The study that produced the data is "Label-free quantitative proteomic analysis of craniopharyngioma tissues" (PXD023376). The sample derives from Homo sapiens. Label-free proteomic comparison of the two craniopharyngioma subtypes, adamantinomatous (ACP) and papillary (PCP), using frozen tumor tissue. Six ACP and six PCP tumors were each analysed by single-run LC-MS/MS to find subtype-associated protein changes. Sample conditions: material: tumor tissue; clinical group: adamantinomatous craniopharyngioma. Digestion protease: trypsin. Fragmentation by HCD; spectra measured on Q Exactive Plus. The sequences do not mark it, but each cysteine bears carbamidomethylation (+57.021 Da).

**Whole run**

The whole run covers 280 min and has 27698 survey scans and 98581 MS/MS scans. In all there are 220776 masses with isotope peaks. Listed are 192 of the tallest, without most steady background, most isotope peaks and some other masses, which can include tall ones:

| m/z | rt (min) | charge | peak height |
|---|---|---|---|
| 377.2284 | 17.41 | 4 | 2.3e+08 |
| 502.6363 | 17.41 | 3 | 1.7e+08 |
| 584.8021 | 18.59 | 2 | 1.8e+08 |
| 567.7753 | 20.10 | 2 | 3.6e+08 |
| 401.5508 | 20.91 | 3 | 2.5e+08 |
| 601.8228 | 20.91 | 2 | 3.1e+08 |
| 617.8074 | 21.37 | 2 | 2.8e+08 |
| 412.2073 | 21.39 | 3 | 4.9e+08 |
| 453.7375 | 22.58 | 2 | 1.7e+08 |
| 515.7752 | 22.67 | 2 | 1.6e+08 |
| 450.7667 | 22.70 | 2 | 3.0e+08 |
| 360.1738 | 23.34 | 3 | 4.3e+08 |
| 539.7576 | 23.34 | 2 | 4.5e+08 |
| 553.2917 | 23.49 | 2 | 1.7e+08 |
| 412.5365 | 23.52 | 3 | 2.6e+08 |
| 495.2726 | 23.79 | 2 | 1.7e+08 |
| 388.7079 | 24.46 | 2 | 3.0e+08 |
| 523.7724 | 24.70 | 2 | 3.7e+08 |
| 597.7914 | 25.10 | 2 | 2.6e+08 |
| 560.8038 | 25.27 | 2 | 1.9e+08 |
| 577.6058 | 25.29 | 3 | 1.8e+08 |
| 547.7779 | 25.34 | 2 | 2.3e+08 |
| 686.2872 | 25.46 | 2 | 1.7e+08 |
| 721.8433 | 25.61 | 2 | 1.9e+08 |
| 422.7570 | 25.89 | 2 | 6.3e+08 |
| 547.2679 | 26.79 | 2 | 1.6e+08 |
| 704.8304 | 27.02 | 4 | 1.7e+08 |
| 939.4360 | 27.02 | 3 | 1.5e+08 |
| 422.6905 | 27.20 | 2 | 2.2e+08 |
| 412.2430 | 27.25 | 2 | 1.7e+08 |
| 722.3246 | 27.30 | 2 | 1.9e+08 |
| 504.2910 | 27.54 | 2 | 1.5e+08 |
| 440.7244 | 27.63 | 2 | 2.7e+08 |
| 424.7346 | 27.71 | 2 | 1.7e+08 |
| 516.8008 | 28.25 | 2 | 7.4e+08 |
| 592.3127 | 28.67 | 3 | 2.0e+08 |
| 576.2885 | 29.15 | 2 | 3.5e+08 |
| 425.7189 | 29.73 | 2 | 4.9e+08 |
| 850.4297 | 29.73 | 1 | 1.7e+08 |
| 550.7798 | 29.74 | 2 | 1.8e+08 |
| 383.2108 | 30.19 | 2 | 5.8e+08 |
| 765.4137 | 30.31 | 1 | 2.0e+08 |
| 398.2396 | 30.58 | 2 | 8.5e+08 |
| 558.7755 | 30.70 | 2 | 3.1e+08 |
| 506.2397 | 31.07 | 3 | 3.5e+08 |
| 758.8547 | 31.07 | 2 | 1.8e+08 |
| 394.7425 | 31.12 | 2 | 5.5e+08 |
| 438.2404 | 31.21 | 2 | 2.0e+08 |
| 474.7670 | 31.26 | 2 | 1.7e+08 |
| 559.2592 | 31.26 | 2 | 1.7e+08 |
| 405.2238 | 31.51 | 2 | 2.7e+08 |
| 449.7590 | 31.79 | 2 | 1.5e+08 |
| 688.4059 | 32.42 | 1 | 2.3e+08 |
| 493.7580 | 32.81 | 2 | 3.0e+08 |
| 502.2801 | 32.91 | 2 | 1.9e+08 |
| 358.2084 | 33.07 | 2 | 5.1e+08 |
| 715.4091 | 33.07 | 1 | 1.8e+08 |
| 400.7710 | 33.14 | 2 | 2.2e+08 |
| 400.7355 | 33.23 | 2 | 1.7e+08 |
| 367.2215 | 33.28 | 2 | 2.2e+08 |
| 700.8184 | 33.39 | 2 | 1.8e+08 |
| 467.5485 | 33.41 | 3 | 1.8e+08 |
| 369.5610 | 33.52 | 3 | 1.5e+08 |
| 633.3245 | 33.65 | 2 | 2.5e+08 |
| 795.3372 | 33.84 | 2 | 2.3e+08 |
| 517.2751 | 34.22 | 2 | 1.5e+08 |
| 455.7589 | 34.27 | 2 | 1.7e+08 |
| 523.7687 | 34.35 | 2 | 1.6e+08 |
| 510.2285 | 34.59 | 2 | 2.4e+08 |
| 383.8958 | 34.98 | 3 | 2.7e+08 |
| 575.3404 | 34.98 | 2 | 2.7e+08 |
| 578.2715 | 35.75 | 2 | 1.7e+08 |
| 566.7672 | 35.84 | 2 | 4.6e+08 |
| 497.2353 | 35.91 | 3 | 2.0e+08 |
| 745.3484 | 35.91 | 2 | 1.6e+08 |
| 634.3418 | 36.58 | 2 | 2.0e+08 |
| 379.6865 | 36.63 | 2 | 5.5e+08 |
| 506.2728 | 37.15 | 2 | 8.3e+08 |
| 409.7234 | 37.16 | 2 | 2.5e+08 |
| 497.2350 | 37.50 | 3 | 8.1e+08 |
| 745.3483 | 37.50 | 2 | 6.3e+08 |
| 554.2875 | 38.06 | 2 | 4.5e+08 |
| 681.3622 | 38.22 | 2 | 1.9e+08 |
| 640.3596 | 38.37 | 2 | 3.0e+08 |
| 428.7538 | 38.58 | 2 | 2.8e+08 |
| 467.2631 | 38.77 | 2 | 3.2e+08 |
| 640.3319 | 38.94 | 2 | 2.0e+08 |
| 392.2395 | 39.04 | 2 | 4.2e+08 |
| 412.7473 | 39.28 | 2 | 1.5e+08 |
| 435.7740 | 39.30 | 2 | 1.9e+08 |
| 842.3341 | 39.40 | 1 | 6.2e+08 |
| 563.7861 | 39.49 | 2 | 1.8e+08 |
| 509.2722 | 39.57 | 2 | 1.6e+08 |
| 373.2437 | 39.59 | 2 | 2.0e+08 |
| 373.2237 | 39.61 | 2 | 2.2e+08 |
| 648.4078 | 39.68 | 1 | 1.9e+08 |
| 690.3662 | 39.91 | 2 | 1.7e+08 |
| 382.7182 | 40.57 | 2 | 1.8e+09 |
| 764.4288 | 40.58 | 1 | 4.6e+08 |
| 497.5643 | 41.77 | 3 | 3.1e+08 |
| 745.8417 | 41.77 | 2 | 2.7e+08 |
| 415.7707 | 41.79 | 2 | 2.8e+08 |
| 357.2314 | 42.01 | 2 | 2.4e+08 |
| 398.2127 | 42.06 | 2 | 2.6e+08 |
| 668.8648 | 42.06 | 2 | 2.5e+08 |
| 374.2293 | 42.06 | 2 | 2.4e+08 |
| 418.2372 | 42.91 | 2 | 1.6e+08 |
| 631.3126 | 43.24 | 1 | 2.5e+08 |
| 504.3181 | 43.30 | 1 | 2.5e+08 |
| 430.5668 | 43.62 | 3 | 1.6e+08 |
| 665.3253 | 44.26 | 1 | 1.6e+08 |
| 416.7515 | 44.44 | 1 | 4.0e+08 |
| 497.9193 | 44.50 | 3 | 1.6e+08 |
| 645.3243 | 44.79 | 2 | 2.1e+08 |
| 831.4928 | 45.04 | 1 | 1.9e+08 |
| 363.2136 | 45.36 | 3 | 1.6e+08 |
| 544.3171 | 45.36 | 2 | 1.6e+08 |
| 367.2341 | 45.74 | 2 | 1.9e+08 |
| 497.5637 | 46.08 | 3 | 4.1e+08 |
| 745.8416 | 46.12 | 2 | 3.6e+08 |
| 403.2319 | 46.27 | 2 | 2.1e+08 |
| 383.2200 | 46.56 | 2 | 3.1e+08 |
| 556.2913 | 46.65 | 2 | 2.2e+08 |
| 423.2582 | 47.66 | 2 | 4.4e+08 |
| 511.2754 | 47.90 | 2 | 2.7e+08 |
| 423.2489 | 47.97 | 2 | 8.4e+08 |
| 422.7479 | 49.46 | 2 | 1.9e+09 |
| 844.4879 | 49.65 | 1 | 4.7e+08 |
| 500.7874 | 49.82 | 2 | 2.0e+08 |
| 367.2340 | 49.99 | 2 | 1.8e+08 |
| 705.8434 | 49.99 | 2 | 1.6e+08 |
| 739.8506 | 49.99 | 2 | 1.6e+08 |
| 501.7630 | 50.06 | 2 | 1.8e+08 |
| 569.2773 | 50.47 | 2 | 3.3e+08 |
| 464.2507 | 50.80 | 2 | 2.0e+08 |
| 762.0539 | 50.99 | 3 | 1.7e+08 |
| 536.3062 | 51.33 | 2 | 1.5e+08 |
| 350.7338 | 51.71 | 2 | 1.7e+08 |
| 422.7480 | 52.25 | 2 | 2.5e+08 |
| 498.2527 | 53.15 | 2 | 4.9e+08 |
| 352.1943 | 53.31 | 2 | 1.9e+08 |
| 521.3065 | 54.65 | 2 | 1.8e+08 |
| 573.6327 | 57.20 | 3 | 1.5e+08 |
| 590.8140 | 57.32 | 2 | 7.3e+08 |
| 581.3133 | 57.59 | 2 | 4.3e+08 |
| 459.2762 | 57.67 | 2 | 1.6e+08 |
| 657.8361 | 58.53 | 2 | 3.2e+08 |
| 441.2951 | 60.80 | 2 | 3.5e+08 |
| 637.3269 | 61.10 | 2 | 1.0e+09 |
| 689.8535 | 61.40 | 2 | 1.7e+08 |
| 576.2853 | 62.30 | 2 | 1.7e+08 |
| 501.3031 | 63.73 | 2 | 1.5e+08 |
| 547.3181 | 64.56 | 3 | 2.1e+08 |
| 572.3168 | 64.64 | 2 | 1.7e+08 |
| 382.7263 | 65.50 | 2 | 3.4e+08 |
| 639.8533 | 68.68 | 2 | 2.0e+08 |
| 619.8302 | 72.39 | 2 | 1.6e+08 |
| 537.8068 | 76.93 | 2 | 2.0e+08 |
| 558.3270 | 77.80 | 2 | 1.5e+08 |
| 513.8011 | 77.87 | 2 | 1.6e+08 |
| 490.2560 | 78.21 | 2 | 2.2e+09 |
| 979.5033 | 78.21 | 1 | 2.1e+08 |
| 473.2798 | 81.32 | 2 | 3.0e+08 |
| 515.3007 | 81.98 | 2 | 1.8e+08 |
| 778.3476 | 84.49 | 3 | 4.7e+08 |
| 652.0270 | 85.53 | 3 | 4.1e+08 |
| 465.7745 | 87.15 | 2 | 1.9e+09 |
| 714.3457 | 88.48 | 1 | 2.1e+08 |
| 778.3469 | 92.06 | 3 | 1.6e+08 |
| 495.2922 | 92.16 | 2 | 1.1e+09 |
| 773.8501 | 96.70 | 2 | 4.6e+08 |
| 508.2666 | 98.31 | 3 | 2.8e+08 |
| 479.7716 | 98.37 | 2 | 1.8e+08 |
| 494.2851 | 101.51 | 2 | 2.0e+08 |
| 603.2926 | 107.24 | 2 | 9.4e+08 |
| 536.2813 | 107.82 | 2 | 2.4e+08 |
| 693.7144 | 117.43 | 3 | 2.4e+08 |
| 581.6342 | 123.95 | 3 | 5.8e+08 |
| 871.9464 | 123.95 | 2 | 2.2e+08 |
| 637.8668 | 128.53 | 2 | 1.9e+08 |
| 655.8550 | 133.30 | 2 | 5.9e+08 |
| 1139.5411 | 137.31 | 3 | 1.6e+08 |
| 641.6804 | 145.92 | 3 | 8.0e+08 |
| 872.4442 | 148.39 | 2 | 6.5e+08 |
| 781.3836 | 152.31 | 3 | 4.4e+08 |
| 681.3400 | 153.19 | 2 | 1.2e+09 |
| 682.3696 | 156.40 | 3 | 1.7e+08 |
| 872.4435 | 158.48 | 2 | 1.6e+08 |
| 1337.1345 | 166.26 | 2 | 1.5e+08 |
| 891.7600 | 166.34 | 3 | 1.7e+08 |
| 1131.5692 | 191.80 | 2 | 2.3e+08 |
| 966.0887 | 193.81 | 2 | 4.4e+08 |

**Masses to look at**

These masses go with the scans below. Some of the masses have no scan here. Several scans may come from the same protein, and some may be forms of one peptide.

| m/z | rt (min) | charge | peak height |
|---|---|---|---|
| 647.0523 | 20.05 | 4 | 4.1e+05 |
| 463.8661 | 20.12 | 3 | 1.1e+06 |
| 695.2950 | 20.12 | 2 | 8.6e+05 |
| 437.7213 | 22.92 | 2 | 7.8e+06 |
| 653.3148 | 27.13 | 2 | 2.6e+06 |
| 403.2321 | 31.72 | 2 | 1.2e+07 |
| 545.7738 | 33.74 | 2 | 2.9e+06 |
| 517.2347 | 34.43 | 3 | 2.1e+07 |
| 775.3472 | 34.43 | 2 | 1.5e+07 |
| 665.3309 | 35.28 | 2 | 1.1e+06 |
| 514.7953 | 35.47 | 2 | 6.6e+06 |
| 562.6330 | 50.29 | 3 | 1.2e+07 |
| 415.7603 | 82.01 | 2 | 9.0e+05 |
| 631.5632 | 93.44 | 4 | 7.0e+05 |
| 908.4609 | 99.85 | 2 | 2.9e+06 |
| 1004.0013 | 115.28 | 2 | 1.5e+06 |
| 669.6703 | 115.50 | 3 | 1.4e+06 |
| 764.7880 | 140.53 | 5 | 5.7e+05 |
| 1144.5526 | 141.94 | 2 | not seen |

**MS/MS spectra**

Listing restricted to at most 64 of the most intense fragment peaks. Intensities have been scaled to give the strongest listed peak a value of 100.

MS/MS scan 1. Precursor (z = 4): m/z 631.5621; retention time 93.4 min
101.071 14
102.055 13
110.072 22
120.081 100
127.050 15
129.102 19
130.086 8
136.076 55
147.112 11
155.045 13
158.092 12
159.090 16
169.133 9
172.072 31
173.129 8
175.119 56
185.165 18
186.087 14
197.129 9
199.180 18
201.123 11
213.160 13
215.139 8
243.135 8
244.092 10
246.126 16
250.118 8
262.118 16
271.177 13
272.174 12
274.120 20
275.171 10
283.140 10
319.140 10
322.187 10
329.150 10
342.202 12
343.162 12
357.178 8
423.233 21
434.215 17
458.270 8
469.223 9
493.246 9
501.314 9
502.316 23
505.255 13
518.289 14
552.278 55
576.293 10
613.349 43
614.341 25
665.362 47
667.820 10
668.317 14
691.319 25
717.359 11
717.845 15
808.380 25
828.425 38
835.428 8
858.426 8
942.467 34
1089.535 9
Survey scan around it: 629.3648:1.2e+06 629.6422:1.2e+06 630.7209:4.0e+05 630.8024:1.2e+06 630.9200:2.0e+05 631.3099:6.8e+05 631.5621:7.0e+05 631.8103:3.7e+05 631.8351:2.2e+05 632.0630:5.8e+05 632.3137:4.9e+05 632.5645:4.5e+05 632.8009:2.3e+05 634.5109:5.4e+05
Ion assignments:
120.081: immonium F
175.119: y1
691.319: y7
110.072: immonium H
274.120: AAM internal
434.215: y4
159.090: immonium W
717.845: b12-NH3^2+
668.317: b11-NH3^2+
101.071: a1
505.255: y5
158.092: y1-NH3
343.162: QVD internal
717.359: b12-H2O^2+
576.293: y6
283.140: PGQ internal
667.820: b11-H2O^2+
357.178: VDAA internal
858.426: b15-H2O^2+
Peptide call: QPQFISRDWHGVPGQVDAAMAGR (strong, 90%)
Apparently also in the isolation window: GNFNYIEFTR/2 at m/z 630.80, with b2 172.072, b3 319.140, y3 423.233, y4 552.278, y5 665.362, y6 828.425, y7 942.467, y8 1089.535

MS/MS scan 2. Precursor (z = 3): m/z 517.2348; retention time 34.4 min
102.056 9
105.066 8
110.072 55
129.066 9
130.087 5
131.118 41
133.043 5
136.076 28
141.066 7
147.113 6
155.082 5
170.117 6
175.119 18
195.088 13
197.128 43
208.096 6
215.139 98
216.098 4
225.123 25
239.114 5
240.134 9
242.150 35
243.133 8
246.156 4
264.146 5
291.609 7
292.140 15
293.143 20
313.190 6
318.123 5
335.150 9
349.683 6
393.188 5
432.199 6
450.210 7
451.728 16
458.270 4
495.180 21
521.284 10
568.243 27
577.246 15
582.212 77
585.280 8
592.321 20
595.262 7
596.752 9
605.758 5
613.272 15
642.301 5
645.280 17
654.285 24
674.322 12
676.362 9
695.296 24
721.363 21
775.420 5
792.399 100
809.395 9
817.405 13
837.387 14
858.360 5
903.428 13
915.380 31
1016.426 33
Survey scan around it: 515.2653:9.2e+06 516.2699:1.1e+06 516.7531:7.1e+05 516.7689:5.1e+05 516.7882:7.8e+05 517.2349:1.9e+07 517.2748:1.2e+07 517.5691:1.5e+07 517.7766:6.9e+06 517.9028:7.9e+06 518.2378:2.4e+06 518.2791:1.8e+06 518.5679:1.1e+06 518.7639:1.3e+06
Ion assignments:
215.139: a2
582.212: y4
110.072: immonium H
1016.426: y8
915.380: y7
136.076: immonium Y
568.243: y9-H2O^2+
225.123: b2-H2O
654.285: y11^2+
695.296: y5
495.180: y3
175.119: y1
645.280: y11-H2O^2+
577.246: y9^2+
613.272: PGHTGY internal
292.140: PGH internal
837.387: b8-H2O
195.088: GH internal
674.322: b7-H2O
102.056: a1
335.150: y2
596.752: y10-H2O^2+
243.133: b2
450.210: PGHTG internal
291.609: y4^2+
393.188: PGHT internal
155.082: PG internal
239.114: HT internal
133.043: immonium C(cam)
318.123: y2-NH3
858.360: y6
605.758: y10^2+
Peptide call: ELPGHTGYLSCCR (very strong, 99%)
Apparently also in the isolation window: LQAEAFQAR/2 at m/z 517.27, with b2 242.150, y2 246.156, b3 313.190, y4 521.284, y5 592.321, y6 721.363, y7 792.399

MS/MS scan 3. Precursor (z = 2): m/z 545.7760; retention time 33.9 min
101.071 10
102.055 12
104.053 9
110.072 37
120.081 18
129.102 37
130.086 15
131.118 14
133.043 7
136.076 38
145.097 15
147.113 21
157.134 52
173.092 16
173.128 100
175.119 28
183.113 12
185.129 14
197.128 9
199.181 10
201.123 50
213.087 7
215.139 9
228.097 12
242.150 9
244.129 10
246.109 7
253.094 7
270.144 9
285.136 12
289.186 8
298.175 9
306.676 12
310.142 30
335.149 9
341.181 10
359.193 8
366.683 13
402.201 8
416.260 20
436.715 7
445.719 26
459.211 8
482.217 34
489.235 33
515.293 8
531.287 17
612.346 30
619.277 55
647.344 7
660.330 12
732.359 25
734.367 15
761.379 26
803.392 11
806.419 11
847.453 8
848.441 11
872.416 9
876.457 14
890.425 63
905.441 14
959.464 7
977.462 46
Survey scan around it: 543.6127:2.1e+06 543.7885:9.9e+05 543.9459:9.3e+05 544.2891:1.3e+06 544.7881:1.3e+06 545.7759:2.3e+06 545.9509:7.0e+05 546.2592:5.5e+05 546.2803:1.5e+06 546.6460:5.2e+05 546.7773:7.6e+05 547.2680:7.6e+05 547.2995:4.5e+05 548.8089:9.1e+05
Ion assignments:
173.128: a2
890.425: y7
619.277: y4
157.134: AL-CO internal
201.123: b2
977.462: y8
110.072: immonium H
482.217: y3
489.235: y8^2+
310.142: y4^2+
175.119: y1
445.719: y7^2+
732.359: y5
120.081: immonium F
185.129: AL internal
366.683: y5^2+
183.113: b2-H2O
228.097: SSA-H2O internal
285.136: HF internal
803.392: y6
341.181: b4-H2O
872.416: y7-H2O
270.144: b3-H2O
335.149: y2
359.193: b4
402.201: y6^2+
436.715: y7-H2O^2+
246.109: SSA internal
133.043: immonium C(cam)
Peptide call: ISSALHFCR (very strong, 99%)

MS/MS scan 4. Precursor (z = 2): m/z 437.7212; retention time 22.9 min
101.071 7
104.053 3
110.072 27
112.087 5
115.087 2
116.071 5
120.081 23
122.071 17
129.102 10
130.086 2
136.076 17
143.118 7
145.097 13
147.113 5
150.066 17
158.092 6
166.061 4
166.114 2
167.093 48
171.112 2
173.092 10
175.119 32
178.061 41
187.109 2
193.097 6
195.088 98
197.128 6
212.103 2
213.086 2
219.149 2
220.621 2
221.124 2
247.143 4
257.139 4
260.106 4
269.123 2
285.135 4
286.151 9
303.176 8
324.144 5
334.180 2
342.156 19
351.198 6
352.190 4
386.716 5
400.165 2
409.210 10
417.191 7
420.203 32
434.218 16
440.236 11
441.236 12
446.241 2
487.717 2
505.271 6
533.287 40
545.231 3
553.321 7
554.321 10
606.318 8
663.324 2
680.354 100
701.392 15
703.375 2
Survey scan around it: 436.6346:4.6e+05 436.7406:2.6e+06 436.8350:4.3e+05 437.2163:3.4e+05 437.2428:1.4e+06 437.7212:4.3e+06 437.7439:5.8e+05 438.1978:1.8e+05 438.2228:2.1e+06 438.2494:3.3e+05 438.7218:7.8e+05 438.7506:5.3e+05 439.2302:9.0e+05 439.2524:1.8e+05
Ion assignments:
680.354: y5
195.088: b2
167.093: a2
533.287: y4
175.119: y1
110.072: immonium H
120.081: immonium F
342.156: b3
434.218: y3
409.210: y6^2+
286.151: y2-NH3
303.176: y2
101.071: immonium Q
417.191: y3-NH3
158.092: y1-NH3
324.144: b3-H2O
112.087: immonium R-NH3
257.139: HF-CO internal
260.106: MQ internal
247.143: FV internal
285.135: HF internal
104.053: immonium M
663.324: y5-NH3
219.149: FV-CO internal
Peptide call: GHFVMQR (very strong, 99%)

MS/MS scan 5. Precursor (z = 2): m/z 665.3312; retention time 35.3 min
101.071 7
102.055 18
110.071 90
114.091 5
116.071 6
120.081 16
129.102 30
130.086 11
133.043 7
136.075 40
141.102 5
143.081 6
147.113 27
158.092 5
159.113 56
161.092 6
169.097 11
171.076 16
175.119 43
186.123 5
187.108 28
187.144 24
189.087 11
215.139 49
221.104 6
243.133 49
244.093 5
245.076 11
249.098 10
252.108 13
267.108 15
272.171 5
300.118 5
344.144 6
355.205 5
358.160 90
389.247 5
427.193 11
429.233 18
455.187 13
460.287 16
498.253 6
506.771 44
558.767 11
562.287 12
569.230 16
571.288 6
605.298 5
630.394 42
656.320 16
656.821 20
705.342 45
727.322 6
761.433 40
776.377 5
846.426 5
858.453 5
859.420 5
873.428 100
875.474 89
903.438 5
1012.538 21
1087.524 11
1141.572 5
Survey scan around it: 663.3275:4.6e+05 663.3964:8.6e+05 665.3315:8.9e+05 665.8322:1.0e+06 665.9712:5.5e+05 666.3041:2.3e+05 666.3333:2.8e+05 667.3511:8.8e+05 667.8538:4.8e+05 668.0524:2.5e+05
Ion assignments:
110.071: immonium H
875.474: y8
215.139: LT internal
506.771: y9^2+
175.119: y1
630.394: y6
761.433: y7
187.144: LT-CO internal
1012.538: y9
656.821: prec-NH3^2+
429.233: y8-H2O^2+
102.055: immonium E
460.287: y4
569.230: b5
656.320: prec-H2O^2+
171.076: b2-H2O
267.108: EH internal
252.108: HN internal
455.187: b4
562.287: y10-H2O^2+
189.087: b2
427.193: a4
249.098: EH-H2O internal
161.092: a2
498.253: y9-NH3^2+
571.288: y10^2+
1141.572: y10
858.453: y8-NH3
158.092: y1-NH3
300.118: b3-H2O
389.247: y3
Peptide call: STEHNMGLALTR (very strong, 99%)

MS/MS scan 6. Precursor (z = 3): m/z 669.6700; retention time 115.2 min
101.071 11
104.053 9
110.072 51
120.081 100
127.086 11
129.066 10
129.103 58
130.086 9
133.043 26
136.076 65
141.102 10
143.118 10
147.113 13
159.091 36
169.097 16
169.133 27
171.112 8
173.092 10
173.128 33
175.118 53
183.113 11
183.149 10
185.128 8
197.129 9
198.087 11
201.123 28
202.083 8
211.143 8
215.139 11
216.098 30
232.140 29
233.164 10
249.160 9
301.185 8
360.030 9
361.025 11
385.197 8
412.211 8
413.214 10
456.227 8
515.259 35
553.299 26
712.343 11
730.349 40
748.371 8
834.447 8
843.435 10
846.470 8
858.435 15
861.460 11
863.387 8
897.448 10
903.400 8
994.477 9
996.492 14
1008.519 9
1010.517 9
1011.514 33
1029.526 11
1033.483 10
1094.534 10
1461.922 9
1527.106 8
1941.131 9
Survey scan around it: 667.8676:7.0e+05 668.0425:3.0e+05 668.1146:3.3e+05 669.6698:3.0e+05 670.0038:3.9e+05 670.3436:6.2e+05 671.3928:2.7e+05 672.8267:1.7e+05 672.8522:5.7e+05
Ion assignments:
129.103: a2
175.118: y1
730.349: y7
515.259: y5
1011.514: y10
232.140: y2
133.043: immonium C(cam)
553.299: b6
996.492: b10
712.343: y7-H2O
843.435: y8
897.448: y9-NH3
413.214: y8-H2O^2+
Peptide call: VGPDALPVSCPALNTPADGR (strong, 90%)

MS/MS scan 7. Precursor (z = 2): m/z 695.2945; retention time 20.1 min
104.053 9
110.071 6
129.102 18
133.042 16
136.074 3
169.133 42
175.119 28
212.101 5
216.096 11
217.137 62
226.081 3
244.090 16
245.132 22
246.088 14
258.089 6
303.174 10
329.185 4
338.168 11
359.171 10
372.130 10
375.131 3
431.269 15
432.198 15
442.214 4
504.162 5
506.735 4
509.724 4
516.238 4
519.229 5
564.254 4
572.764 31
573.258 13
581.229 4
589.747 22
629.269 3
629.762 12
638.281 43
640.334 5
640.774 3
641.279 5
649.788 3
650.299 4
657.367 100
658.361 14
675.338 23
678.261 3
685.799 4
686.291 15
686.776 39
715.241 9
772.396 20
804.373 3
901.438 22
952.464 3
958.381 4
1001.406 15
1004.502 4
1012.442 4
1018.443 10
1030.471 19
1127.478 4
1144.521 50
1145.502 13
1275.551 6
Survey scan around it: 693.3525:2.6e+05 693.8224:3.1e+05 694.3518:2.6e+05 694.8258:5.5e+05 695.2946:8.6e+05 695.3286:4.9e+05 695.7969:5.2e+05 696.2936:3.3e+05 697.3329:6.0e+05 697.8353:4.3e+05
Ion assignments:
638.281: y10^2+
686.776: prec-NH3^2+
175.119: y1
675.338: y5
589.747: y9^2+
133.042: immonium C(cam)
432.198: y3
1001.406: y8-NH3
686.291: prec-H2O^2+
629.762: y10-NH3^2+
338.168: y5^2+
1018.443: y8
372.130: b3
104.053: immonium M
715.241: b6
1275.551: y10
212.101: b2
581.229: y9-NH3^2+
509.724: y8^2+
958.381: b8
629.269: y10-H2O^2+
Peptide call: NPCPMDSRPCR (very strong, 98%)

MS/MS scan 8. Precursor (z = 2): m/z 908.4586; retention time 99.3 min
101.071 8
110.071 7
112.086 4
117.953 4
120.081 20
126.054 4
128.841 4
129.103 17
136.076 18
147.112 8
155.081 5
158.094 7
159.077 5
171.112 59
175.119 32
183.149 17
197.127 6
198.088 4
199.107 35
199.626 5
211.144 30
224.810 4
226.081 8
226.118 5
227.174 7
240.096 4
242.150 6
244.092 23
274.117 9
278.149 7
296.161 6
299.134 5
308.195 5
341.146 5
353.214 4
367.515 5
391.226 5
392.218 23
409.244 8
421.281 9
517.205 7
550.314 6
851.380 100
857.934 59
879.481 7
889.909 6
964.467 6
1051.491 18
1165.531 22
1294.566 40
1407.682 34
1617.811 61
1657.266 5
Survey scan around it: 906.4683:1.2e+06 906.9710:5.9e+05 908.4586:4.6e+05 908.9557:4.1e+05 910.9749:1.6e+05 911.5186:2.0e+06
Ion assignments:
851.380: y6
1617.811: y13
171.112: a2
857.934: y14^2+
1294.566: y10
199.107: b2
1407.682: y11
175.119: y1
211.144: PL internal
244.092: EN internal
1165.531: y9
136.076: immonium Y
1051.491: y8
183.149: PL-CO internal
421.281: PPLL internal
226.081: EN-H2O internal
101.071: immonium Q
409.244: b4
227.174: LL internal
278.149: b3-H2O
158.094: y1-NH3
296.161: b3
964.467: y7
226.118: PQ internal
308.195: PPL internal
112.086: immonium R-NH3
Peptide call: TPPLLENSLPQCYQR (very strong, 99%)

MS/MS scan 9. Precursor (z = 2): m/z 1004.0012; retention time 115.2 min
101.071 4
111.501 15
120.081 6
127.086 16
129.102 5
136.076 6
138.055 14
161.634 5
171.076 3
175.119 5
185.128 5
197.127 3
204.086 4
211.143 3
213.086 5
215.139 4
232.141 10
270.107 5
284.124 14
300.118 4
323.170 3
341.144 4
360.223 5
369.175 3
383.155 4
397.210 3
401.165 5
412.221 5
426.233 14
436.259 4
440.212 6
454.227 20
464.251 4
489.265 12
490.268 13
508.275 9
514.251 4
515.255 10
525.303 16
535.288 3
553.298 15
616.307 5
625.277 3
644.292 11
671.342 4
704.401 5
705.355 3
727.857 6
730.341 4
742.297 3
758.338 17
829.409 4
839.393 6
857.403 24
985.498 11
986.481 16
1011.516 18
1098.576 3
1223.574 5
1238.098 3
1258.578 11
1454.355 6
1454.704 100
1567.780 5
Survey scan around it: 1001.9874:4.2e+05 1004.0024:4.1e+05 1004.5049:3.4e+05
The same neutral mass as scan 6, at another charge and at about the same time. Shared peaks include that scan's b6, y1, y2, y5, y7 and y10.
Ion assignments:
1454.704: y14
1011.516: y10
525.303: a6
553.298: b6
284.124: PDA internal
426.233: LNTP internal
1258.578: y12
515.255: y5
232.141: y2
440.212: b5
727.857: y14^2+
175.119: y1
270.107: GPD internal
129.102: a2
616.307: y6
1567.780: y15
730.341: y7
341.144: GPDA internal
369.175: b4
397.210: PDAL internal
535.288: b6-H2O
Peptide call: VGPDALPVSCPALNTPADGR (very strong, 99%)

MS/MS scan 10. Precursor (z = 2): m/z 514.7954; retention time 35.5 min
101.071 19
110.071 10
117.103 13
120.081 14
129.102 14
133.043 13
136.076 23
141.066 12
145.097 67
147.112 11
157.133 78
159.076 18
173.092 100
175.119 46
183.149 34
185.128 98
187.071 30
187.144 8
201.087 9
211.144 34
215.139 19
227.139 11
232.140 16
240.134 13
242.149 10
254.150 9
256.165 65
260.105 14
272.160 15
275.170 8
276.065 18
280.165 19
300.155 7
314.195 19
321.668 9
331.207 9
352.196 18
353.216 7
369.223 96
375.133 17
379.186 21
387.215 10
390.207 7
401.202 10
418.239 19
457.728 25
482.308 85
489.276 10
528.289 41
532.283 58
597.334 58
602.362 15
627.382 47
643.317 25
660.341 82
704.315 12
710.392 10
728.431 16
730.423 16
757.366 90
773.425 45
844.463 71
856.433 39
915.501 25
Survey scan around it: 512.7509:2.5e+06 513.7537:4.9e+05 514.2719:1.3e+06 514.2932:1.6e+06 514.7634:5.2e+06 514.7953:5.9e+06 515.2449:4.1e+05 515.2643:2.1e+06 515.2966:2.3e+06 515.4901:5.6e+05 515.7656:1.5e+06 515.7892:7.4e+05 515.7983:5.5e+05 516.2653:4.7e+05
Ion assignments:
185.128: b2
660.341: y6
157.133: a2
844.463: y8
256.165: b3
532.283: y5
175.119: y1
773.425: y7
915.501: y9
643.317: y6-NH3
101.071: immonium Q
418.239: y4
232.140: y2
387.215: y7^2+
321.668: y6-H2O^2+
331.207: y3
Peptide call: LAALQNSVGR (very strong, 99%)
Apparently also in the isolation window: TAVCDIPPR/2 at m/z 514.76, with b2 173.092, b3 272.160, y3 369.223, y4 482.308, y5 597.334, y6 757.366, y7 856.433

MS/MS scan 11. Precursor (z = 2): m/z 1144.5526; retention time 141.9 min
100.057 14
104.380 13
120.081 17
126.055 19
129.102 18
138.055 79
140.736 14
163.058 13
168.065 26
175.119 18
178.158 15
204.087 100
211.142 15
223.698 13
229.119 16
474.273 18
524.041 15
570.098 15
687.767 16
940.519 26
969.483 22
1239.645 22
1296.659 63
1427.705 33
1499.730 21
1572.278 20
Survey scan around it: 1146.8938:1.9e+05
Ion assignments:
1296.659: y14
1427.705: y15
940.519: y10
1239.645: y13
175.119: y1
Peptide call: MGAN(deam)SLERMGPAMGPALGAGIER with an M+1 precursor (moderate, 80%); or MGANSLERMGPAMGPALGAGIER with an M+2 precursor (very weak, 10%)
A deamidated peptide is hard to tell from a heavier isotope of the unmodified one.

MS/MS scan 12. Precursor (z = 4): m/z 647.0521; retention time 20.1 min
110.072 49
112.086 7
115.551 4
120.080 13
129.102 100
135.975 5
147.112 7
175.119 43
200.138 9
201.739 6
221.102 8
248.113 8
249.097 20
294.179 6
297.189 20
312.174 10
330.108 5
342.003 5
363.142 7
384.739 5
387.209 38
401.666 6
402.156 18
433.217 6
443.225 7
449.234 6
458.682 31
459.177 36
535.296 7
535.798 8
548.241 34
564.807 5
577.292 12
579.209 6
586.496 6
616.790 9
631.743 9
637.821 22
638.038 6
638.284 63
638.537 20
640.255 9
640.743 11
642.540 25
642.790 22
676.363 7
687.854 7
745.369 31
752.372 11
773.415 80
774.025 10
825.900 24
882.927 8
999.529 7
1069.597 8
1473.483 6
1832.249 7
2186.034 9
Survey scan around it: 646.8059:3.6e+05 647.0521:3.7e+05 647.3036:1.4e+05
Ion assignments:
773.415: y6
110.072: immonium H
175.119: y1
387.209: y6^2+
459.177: b8-NH3^2+
458.682: b8-H2O^2+
642.540: prec-NH3^4+
825.900: y14^2+
642.790: prec-NH3^4+ iso1
249.097: b2-NH3
297.189: PAK internal
402.156: b7-NH3^2+
120.080: immonium F
577.292: y4
752.372: y13^2+
640.743: b11-NH3^2+
312.174: y2
200.138: AK internal
640.255: b11-H2O^2+
882.927: y15^2+
1069.597: y9
248.113: b2-H2O
535.798: y9^2+ iso1
676.363: y5
535.296: y9^2+
687.854: y12^2+
112.086: immonium R-NH3
363.142: b3-NH3
579.209: b5-NH3
449.234: y3
401.666: b7-H2O^2+
Peptide call: QHNESSHNFESMSPAKPVQHHR with an M+1 precursor (strong, 95%)

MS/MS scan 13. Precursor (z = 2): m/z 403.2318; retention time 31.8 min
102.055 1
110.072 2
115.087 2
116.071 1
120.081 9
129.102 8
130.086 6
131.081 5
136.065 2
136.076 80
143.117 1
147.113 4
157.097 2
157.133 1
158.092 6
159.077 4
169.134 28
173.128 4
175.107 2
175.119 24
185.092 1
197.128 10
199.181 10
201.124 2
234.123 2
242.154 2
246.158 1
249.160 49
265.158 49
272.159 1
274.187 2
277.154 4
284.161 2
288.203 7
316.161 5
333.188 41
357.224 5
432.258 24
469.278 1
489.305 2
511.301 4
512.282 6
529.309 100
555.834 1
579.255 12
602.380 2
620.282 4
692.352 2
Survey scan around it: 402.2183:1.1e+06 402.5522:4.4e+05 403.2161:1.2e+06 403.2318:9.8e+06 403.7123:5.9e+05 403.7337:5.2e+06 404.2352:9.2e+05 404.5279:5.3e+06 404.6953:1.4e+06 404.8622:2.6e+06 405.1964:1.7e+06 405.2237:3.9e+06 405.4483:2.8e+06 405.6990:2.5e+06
Ion assignments:
529.309: y5
136.076: immonium Y
249.160: a2
265.158: y5^2+
333.188: y3
169.134: PV-CO internal
175.119: y1
432.258: y4
197.128: PV internal
512.282: y5-NH3
158.092: y1-NH3
131.081: SA-CO internal
316.161: y3-NH3
511.301: y5-H2O
277.154: b2
159.077: SA internal
284.161: PVS internal
246.158: y2
Peptide call: LYPVSAR (very strong, 99%)

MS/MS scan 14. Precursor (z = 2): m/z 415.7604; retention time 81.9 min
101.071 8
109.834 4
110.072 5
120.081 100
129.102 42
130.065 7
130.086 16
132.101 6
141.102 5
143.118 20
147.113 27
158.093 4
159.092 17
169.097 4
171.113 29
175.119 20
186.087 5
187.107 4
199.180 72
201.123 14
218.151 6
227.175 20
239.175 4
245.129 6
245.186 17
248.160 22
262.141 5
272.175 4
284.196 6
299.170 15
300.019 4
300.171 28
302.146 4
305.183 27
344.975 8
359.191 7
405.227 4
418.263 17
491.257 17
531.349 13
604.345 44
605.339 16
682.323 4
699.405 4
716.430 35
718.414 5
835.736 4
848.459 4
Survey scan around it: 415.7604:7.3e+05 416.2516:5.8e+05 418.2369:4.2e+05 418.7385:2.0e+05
Ion assignments:
199.180: a2
604.345: y5
129.102: y1-H2O
305.183: y3
147.113: y1
227.175: b2
159.092: immonium W
491.257: y4
130.086: y1-NH3
201.123: y2-NH3
218.151: y2
Peptide call: LLLWSAK (very strong, 99%)

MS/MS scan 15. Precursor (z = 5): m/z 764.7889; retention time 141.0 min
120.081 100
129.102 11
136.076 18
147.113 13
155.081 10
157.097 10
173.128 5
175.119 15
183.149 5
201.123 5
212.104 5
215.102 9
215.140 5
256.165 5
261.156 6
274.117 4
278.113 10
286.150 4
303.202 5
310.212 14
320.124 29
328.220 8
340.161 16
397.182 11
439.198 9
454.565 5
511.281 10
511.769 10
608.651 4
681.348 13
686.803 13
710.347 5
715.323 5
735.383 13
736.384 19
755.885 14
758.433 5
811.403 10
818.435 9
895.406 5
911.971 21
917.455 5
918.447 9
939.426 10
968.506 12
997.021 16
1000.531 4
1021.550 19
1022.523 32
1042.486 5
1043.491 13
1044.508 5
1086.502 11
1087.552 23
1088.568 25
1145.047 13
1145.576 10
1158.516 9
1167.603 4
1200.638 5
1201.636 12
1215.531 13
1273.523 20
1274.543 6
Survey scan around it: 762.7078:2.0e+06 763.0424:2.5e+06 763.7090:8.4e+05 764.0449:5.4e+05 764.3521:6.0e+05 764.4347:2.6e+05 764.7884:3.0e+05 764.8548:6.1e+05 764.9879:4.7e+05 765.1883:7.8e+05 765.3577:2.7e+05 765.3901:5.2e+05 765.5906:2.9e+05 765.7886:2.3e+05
Ion assignments:
120.081: immonium F
1022.523: b19^2+
320.124: b3
1087.552: y23^2+
1021.550: y9
147.113: y1
1043.491: b9
681.348: y13^2+
1145.047: b22^2+
129.102: y1-H2O
811.403: y7
511.281: y9^2+
261.156: y2
454.565: y13^3+
212.104: GPG internal
1167.603: y34^3+
Peptide call: GDFFPPERPQQLPHGLGGIGMGLGPGGQ(deam)PIDANHLNK (weak, 50%); or GDFFPPERPQQLPHGLGGIGMGLGPGGQPIDANHLNK with an M+1 precursor (very weak, 30%); or GDFFPPERPQQLPHGLGGIGMGLGPGGQPIDAN(deam)HLNK (very weak, 5%)

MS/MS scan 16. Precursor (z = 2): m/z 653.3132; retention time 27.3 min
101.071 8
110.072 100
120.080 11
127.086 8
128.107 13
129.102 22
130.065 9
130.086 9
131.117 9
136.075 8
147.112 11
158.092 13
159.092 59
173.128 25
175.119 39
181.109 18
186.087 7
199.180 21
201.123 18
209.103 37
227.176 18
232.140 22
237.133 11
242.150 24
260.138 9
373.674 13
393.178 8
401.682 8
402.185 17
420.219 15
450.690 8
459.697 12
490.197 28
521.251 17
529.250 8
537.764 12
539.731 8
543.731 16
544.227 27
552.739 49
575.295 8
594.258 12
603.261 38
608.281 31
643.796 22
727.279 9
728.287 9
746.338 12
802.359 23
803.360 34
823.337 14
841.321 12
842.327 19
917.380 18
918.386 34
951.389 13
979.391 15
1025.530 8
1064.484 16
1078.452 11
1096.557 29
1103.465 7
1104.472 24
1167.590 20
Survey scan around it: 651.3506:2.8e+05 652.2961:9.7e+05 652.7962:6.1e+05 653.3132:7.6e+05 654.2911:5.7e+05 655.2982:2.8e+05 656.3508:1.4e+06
Ion assignments:
175.119: y1
242.150: b2
1064.484: y9
420.219: y4
823.337: y7
158.092: y1-NH3
951.389: y8
101.071: immonium Q
Peptide call: IQLQCQDGSTR (strong, 90%)

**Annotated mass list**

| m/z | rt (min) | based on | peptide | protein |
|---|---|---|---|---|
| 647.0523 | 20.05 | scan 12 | QHNESSHNFESMSPAKPVQHHR with an M+1 precursor | SOSTDC1 |
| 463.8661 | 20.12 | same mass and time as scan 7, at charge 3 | NPCPMDSRPCR | FBLN7 |
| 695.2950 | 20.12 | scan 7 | NPCPMDSRPCR | FBLN7 |
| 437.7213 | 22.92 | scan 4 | GHFVMQR | FBLN7 |
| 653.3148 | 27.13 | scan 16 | IQLQCQDGSTR | SOSTDC1 |
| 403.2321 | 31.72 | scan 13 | LYPVSAR | ATP6AP1 |
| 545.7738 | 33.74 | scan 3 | ISSALHFCR | MMAB |
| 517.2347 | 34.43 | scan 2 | ELPGHTGYLSCCR | GNB2 (or a close relative) |
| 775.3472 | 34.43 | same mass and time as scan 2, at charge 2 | ELPGHTGYLSCCR | GNB2 (or a close relative) |
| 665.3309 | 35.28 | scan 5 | STEHNMGLALTR | MGAT2 |
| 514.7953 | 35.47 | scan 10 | LAALQNSVGR | FBLN7 |
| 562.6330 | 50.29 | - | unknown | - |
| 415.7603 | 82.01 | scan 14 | LLLWSAK | LAMA1 |
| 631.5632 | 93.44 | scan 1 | QPQFISRDWHGVPGQVDAAMAGR | VTN |
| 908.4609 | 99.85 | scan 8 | TPPLLENSLPQCYQR | SLC30A7 |
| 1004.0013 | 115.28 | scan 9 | VGPDALPVSCPALNTPADGR | FBLN7 |
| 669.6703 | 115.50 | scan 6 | VGPDALPVSCPALNTPADGR | FBLN7 |
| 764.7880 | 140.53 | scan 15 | GDFFPPERPQQLPHGLGGIGMGLGPGGQ(deam)PIDANHLNK (modification uncertain) | HNRNPM |
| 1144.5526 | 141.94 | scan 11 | MGAN(deam)SLERMGPAMGPALGAGIER with an M+1 precursor (uncertain) | HNRNPM |

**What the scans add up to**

- Scans 4, 6, 7, 9 and 10: 4 peptides of Fibulin-7 (FBLN7, Q53RD9). These scans cover residues 62-91, 321-331 and 382-388 of its 439 residues.
- Scans 11 and 15: 2 peptides of Heterogeneous nuclear ribonucleoprotein M (HNRNPM, P52272). These scans cover residues 286-322 and 584-606 of its 730 residues.
- Scans 12 and 16: 2 peptides of Sclerostin domain-containing protein 1 (SOSTDC1, Q6X4U4). These scans cover residues 143-153 and 171-192 of its 206 residues.